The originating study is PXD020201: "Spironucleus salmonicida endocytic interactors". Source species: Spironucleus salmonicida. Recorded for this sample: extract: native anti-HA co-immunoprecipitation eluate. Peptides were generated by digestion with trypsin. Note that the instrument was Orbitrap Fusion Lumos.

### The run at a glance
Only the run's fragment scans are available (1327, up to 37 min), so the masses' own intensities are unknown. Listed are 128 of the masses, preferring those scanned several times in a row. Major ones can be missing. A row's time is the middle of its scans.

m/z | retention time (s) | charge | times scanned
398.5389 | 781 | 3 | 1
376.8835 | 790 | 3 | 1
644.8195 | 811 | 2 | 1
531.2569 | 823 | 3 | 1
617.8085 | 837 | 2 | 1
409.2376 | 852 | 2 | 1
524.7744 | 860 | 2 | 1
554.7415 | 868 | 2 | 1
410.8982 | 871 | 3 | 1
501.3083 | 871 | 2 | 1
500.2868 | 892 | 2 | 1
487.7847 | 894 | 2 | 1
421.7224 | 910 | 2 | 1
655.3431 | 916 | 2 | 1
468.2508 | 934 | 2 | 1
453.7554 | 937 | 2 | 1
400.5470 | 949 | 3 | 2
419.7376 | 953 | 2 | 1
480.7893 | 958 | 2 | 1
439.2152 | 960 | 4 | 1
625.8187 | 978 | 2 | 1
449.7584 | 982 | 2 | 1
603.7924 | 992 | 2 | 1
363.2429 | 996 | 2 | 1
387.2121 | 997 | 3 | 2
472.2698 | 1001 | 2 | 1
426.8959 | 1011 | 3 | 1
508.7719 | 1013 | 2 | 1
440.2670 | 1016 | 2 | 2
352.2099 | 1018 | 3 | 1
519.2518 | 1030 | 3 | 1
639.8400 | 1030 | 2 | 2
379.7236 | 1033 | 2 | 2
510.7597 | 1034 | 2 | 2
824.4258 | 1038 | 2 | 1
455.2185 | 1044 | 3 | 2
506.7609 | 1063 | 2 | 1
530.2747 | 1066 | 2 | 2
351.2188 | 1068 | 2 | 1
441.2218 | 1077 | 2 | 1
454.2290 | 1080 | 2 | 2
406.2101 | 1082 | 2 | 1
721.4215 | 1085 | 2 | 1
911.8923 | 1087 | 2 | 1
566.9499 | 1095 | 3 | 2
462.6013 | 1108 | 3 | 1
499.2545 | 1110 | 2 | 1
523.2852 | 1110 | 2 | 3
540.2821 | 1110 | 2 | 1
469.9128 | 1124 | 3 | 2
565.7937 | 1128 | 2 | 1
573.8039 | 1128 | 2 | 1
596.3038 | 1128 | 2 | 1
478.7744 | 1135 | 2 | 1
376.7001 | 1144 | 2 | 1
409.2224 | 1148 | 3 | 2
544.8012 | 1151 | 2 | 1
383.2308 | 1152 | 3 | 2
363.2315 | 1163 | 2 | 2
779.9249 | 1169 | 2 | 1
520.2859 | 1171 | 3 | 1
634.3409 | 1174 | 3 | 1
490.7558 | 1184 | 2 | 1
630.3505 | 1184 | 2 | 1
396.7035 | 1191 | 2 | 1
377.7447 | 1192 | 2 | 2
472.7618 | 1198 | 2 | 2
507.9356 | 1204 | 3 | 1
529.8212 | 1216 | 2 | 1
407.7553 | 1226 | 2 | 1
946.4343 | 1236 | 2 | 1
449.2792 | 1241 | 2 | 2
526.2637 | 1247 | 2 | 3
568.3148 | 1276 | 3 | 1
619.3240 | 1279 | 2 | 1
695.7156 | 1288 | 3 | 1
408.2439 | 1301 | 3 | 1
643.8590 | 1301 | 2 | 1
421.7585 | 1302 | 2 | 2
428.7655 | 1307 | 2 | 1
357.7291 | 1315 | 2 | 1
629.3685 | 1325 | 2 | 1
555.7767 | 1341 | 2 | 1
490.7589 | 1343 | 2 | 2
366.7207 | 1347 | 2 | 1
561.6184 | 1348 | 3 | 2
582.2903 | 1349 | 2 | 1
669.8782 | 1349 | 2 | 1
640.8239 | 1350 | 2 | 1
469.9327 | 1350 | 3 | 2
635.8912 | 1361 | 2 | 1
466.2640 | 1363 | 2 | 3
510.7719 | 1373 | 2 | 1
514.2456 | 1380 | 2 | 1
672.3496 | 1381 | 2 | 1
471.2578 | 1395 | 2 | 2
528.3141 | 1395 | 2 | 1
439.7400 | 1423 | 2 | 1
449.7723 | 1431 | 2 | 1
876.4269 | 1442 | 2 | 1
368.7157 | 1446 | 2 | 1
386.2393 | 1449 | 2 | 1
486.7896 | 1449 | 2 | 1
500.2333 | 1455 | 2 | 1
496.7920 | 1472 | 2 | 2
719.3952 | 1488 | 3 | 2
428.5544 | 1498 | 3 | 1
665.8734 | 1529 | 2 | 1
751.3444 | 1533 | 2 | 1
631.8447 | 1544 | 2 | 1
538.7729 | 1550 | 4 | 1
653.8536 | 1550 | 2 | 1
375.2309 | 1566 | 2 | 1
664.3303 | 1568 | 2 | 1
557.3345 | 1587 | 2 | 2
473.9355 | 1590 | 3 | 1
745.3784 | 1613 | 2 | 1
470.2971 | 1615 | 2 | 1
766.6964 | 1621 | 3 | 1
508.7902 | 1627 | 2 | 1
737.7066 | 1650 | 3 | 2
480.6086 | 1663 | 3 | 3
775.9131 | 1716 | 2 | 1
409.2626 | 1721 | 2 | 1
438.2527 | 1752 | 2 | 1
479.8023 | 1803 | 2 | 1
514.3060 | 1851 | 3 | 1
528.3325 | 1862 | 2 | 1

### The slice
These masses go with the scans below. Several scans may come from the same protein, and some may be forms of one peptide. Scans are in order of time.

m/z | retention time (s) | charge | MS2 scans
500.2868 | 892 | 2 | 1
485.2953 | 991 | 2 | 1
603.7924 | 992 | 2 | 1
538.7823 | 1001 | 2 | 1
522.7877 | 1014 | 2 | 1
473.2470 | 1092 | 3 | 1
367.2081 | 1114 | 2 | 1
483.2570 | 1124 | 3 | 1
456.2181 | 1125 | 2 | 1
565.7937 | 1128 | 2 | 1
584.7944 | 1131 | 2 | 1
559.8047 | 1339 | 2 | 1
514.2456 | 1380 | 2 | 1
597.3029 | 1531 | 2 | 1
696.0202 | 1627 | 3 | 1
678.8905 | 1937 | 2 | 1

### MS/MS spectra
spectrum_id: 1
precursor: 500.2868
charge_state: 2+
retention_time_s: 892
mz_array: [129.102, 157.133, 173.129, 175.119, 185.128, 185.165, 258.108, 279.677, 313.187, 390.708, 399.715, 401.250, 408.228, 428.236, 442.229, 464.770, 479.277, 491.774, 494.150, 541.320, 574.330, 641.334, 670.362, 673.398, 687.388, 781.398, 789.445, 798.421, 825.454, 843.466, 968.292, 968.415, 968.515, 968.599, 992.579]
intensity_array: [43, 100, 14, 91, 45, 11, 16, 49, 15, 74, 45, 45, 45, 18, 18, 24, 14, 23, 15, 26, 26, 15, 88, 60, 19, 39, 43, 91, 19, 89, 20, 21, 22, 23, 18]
Peptide: ALQEINRR
Probability correct: 0.90
Other candidates: none
From: non-specific serine/threonine protein kinase (SS50377_13477, V6LQ69)
Peak assignments: 157.133 [a2+], 175.119 [y1+], 185.128 [b2+], 258.108 [int. QE], 279.677 [y4++], 313.187 [b3+], 399.715 [y6-NH3++], 408.228 [y6++], 428.236 [y3-NH3+], 442.229 [b4+], 464.770 [y7++], 491.774 [parent-NH3++], 541.320 [y4-NH3+], 670.362 [y5-NH3+], 687.388 [y5+], 798.421 [y6-NH3+], 825.454 [b7+]

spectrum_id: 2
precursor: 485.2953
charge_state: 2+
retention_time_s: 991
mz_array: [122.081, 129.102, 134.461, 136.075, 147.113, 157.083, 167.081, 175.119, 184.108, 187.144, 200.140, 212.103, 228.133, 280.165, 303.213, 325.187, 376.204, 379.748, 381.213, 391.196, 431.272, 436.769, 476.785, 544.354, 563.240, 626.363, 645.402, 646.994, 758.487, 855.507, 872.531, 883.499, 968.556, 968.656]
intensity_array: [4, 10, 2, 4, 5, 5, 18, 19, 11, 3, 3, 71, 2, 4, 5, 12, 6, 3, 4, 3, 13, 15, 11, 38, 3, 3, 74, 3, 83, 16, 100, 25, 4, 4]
Peptide: PNLTLQKR
Probability correct: 0.99
Other candidates: none
From: Ribosomal protein L19 (SS50377_15561, V6LUS5)
Peak assignments: 175.119 [y1+], 184.108 [a2+], 200.140 [int. NL-CO], 212.103 [b2+], 228.133 [int. NL], 303.213 [y2+], 325.187 [b3+], 379.748 [y6++], 431.272 [y3+], 436.769 [y7++], 476.785 [parent-NH3++], 544.354 [y4+], 645.402 [y5+], 758.487 [y6+], 855.507 [y7-NH3+], 872.531 [y7+]

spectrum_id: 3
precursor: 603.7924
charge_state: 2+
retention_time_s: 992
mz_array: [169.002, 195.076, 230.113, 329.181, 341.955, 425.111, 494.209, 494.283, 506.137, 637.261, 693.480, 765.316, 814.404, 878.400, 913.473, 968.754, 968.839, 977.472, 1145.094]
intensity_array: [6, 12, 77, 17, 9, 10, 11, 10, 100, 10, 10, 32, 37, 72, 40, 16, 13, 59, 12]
Peptide: TQVLQAM(+15.99)EDR
Probability correct: 0.90
Other candidates: none
From: non-specific serine/threonine protein kinase (SS50377_13477, V6LQ69)
Peak assignments: 230.113 [b2+], 329.181 [b3+], 637.261 [y5+], 765.316 [y6+], 814.404 [y7-CH4SO+], 878.400 [y7+], 913.473 [y8-CH4SO+], 977.472 [y8+]

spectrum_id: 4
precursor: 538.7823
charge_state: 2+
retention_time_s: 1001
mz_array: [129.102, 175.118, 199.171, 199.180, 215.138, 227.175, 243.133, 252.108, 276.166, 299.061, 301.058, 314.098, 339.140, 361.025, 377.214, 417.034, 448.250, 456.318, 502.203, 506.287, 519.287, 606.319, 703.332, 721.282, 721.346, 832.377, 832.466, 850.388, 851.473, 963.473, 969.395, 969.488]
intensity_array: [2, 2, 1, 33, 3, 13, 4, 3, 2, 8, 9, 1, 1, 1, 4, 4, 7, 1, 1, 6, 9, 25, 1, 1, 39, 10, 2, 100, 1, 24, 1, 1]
Peptide: ILEDSAATTR
Probability correct: 0.99
Other candidates: none
From: Replication factor C, subunit 4 (SS50377_11646, V6LWX9)
Peak assignments: 175.118 [y1+], 199.180 [a2+], 215.138 [int. LE-CO], 227.175 [b2+], 243.133 [int. LE], 276.166 [y2+], 377.214 [y3+], 448.250 [y4+], 519.287 [y5+], 606.319 [y6+], 703.332 [y7-H2O+], 721.346 [y7+], 832.377 [y8-H2O+], 850.388 [y8+], 963.473 [y9+]

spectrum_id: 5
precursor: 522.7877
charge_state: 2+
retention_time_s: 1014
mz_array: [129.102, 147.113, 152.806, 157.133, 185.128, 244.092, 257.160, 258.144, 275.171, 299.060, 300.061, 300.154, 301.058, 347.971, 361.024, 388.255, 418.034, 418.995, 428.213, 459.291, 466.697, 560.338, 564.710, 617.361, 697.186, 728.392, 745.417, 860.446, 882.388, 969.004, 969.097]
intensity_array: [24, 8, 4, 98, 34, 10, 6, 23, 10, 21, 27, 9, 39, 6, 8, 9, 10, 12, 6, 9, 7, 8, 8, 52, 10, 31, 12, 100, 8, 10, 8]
Peptide: ALDQGTALQK
Probability correct: 0.99
Other candidates: none
From: Ubiquitin family domain-containing protein (SS50377_13434, V6LSE6)
Peak assignments: 129.102 [y1-H2O+], 147.113 [y1+], 157.133 [a2+], 185.128 [b2+], 244.092 [int. DQ], 257.160 [y2-H2O+], 258.144 [y2-NH3+], 275.171 [y2+], 300.154 [b3+], 388.255 [y3+], 428.213 [b4+], 459.291 [y4+], 560.338 [y5+], 617.361 [y6+], 728.392 [y7-NH3+], 745.417 [y7+], 860.446 [y8+]

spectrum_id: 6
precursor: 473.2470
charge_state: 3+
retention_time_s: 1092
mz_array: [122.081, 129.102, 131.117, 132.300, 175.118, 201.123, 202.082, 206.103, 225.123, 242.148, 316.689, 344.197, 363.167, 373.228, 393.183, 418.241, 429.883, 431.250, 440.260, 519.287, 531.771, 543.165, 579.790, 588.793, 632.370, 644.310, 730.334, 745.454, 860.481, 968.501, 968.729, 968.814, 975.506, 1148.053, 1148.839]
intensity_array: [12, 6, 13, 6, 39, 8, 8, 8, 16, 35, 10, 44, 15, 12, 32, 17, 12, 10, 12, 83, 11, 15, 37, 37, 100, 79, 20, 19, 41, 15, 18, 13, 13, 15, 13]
Peptide: IQNSDDILTKDR
Probability correct: 0.99
Other candidates: none
From: Uncharacterized protein (SS50377_25915, A0A9P8LNQ5)
Peak assignments: 175.118 [y1+], 202.082 [int. NS], 225.123 [b2-NH3+], 242.148 [b2+], 316.689 [y5++], 373.228 [y6++], 418.241 [y3+], 519.287 [y4+], 531.771 [y9++], 579.790 [y10-H2O++], 588.793 [y10++], 632.370 [y5+], 644.310 [y11-NH3++], 745.454 [y6+], 860.481 [y7+], 975.506 [y8+]

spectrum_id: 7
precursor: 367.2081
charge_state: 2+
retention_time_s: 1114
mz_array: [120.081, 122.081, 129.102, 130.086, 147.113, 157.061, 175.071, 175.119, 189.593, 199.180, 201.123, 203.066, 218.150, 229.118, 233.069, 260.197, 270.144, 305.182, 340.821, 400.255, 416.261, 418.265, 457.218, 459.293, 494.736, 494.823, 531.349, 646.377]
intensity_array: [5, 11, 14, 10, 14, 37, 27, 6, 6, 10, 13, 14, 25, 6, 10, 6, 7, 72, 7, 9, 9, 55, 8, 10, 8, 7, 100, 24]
Peptide: SDLLSAK
Probability correct: 0.99
Other candidates: none
From: Aminoacyl-histidine dipeptidase (SS50377_15464, V6LIP5)
Peak assignments: 129.102 [y1-H2O+], 130.086 [y1-NH3+], 147.113 [y1+], 175.071 [a2+], 201.123 [y2-NH3+], 203.066 [b2+], 218.150 [y2+], 229.118 [int. DL], 305.182 [y3+], 400.255 [y4-H2O+], 418.265 [y4+], 531.349 [y5+], 646.377 [y6+]

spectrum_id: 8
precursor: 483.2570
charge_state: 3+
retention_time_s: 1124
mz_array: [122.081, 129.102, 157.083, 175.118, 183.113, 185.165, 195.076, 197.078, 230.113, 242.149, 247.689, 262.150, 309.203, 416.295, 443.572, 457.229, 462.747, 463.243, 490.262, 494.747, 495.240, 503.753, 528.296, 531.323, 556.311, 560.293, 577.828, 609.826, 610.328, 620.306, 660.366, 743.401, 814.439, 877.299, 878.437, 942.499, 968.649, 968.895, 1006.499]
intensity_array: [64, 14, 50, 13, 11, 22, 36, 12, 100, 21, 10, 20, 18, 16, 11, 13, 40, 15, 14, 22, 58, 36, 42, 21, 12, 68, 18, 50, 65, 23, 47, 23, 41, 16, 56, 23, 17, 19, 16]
Against scan 3, this peptide measures about 241.18 Da heavier. Recurring here: scan 3's b2+. Moved by the same mass: that scan's y5+ to 878.437 (y7+ here), y6+ to 1006.499 (y8+ here).
Peptide: TQVLQAM(+15.99)EDRLK
Probability correct: 0.99
Other candidates: none
From: non-specific serine/threonine protein kinase (SS50377_13477, V6LQ69)
Peak assignments: 129.102 [y1-H2O+], 230.113 [b2+], 242.149 [int. LQ], 416.295 [y3+], 494.747 [y8-H2O++], 495.240 [y8-NH3++], 503.753 [y8++], 528.296 [y9-CH4SO++], 531.323 [y4+], 560.293 [y9++], 577.828 [y10-CH4SO++], 609.826 [y10++], 610.328 [y10++ isotope], 660.366 [y5+], 743.401 [y6-CH4SO+], 814.439 [y7-CH4SO+], 878.437 [y7+], 942.499 [y8-CH4SO+], 1006.499 [y8+]

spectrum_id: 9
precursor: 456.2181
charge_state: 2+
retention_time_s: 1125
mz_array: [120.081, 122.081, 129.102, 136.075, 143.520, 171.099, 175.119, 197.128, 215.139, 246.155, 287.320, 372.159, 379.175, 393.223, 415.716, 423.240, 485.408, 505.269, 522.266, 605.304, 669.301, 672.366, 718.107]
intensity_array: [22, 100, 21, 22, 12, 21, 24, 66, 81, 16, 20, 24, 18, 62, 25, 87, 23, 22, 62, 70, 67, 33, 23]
Peptide: EIM(+15.99)EFAR
Probability correct: 0.99
Other candidates: none
From: Serine/threonine-protein phosphatase (SS50377_15266, V6LJP9)
Peak assignments: 120.081 [Imm-F], 175.119 [y1+], 215.139 [a2+], 246.155 [y2+], 372.159 [b3-H2O+], 393.223 [y3+], 522.266 [y4+], 605.304 [y5-CH4SO+], 669.301 [y5+]

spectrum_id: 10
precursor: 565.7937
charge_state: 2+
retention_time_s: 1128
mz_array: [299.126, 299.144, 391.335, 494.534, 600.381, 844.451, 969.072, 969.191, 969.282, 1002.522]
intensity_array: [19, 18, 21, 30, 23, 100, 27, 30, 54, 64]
Peptide: GAGTDEQAIIR
Probability correct: 0.90
Other candidates: none
From: Annexin 1 (SS50377_18313, V6LC14)
Peak assignments: 600.381 [y5+], 844.451 [y7+], 1002.522 [y9+]

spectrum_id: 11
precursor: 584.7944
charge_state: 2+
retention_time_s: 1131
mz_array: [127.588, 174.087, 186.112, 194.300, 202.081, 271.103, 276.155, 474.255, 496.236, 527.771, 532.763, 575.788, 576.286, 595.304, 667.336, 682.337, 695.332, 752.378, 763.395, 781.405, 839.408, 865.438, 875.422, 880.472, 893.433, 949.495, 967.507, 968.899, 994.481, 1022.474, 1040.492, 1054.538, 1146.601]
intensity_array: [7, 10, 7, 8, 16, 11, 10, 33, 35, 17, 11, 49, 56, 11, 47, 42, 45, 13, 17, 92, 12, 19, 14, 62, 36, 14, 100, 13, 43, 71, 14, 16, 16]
Peptide: SNSVSYMPRK
Probability correct: 0.45
Other candidates: NSSVSYMPRK - 0.10
From: EF-hand domain-containing protein (SS50377_17564, V6LE65), if the peptide is right
Peak assignments (first sequence): 174.087 [a2+], 202.081 [b2+], 271.103 [b3-H2O+], 532.763 [y9-NH3++], 575.788 [parent-H2O++], 576.286 [parent-NH3++], 763.395 [y6-H2O+], 781.405 [y6+], 880.472 [y7+], 949.495 [y8-H2O+], 967.507 [y8+], 994.481 [a9+], 1022.474 [b9+]

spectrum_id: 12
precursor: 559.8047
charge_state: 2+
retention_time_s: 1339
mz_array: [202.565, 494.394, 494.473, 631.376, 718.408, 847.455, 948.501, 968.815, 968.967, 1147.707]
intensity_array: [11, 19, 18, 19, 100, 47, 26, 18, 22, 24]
Peptide: GLTESSINLGK
Probability correct: 0.90
Other candidates: none
From: Aminoacyl-histidine dipeptidase (SS50377_15464, V6LIP5)
Peak assignments: 631.376 [y6+], 718.408 [y7+], 847.455 [y8+], 948.501 [y9+]

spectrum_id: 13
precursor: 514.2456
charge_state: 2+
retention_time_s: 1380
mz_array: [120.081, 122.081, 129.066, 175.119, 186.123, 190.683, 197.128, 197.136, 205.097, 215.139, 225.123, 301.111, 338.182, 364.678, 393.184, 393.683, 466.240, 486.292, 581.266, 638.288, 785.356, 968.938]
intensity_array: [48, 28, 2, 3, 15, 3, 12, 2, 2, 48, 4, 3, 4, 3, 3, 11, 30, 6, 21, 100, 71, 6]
Peptide: ELFGDQYR
Probability correct: 0.99
Other candidates: none
From: Replication factor C, subunit 4 (SS50377_11646, V6LWX9)
Peak assignments: 120.081 [Imm-F], 175.119 [y1+], 205.097 [int. FG], 215.139 [a2+], 225.123 [b2-H2O+], 301.111 [int. GDQ], 338.182 [y2+], 393.184 [y6++], 466.240 [y3+], 581.266 [y4+], 638.288 [y5+], 785.356 [y6+]

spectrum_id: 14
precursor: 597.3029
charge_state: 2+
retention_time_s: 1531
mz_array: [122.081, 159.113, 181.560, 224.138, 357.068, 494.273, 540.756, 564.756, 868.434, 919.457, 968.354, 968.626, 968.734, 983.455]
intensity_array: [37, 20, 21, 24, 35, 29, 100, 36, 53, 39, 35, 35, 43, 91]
Peptide: LPDSQLFM(+15.99)AR
Probability correct: 0.85
Other candidates: none
From: Uncharacterized protein (SS50377_25915, A0A9P8LNQ5)
Peak assignments: 540.756 [y9++], 868.434 [y7+], 919.457 [y8-CH4SO+], 983.455 [y8+]

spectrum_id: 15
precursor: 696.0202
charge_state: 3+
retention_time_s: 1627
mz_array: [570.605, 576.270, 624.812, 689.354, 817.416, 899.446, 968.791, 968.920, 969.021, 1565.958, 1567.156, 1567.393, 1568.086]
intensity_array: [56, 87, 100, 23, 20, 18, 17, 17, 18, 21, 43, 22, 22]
Peptide: LQATQIDEIAADQISENAR
Probability correct: 0.60
Other candidates: none
From: Replication factor C, subunit 4 (SS50377_11646, V6LWX9), if the peptide is right
Peak assignments: 576.270 [y5+], 689.354 [y6+], 817.416 [y7+], 899.446 [b8+]

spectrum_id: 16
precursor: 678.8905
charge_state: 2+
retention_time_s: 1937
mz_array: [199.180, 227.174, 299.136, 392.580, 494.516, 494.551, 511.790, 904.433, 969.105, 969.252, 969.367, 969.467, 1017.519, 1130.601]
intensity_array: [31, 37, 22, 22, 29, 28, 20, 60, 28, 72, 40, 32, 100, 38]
Peptide: LIILEEADALTR
Probability correct: 0.90
Other candidates: none
From: Replication factor C, subunit 4 (SS50377_11646, V6LWX9)
Peak assignments: 199.180 [a2+], 227.174 [b2+], 904.433 [y8+], 1017.519 [y9+], 1130.601 [y10+]

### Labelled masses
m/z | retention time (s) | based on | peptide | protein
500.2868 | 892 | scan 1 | ALQEINRR | non-specific serine/threonine protein kinase (V6LQ69)
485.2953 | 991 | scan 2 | PNLTLQKR | Ribosomal protein L19 (V6LUS5)
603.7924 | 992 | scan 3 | TQVLQAM(+15.99)EDR | non-specific serine/threonine protein kinase (V6LQ69)
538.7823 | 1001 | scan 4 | ILEDSAATTR | Replication factor C, subunit 4 (V6LWX9)
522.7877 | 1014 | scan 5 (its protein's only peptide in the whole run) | ALDQGTALQK | Ubiquitin family domain-containing protein (V6LSE6) (rests on one peptide)
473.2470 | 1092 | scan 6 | IQNSDDILTKDR | Uncharacterized protein (A0A9P8LNQ5)
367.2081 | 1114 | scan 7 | SDLLSAK | Aminoacyl-histidine dipeptidase (V6LIP5)
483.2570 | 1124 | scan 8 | TQVLQAM(+15.99)EDRLK | non-specific serine/threonine protein kinase (V6LQ69)
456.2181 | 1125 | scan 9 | EIM(+15.99)EFAR | Serine/threonine-protein phosphatase (V6LJP9)
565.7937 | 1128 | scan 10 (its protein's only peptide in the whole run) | GAGTDEQAIIR | Annexin 1 (V6LC14) (rests on one peptide)
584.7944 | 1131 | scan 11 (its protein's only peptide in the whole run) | SNSVSYMPRK (only a guess) | EF-hand domain-containing protein (V6LE65), if the peptide is right (rests on one peptide)
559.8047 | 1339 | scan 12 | GLTESSINLGK | Aminoacyl-histidine dipeptidase (V6LIP5)
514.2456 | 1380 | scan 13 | ELFGDQYR | Replication factor C, subunit 4 (V6LWX9)
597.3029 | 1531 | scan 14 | LPDSQLFM(+15.99)AR | Uncharacterized protein (A0A9P8LNQ5)
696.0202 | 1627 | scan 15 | LQATQIDEIAADQISENAR (uncertain) | Replication factor C, subunit 4 (V6LWX9), if the peptide is right
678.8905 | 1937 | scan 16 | LIILEEADALTR | Replication factor C, subunit 4 (V6LWX9)

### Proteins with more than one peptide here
- Scans 1, 3 and 8: 3 peptides of non-specific serine/threonine protein kinase (SS50377_13477, V6LQ69). These scans cover residues 301-312 and 328-335 of its 341 residues.
- Scans 4, 13 and 16: 3 peptides of Replication factor C, subunit 4 (SS50377_11646, V6LWX9). These scans cover residues 77-84, 119-130 and 139-148 of its 339 residues. Scan 15 may belong here too.
- Scans 6 and 14: 2 peptides of Uncharacterized protein (SS50377_25915, A0A9P8LNQ5). These scans cover residues 217-226 and 296-307 of its 363 residues.
- Scans 7 and 12: 2 peptides of Aminoacyl-histidine dipeptidase (SS50377_15464, V6LIP5). These scans cover residues 161-167 and 346-356 of its 497 residues.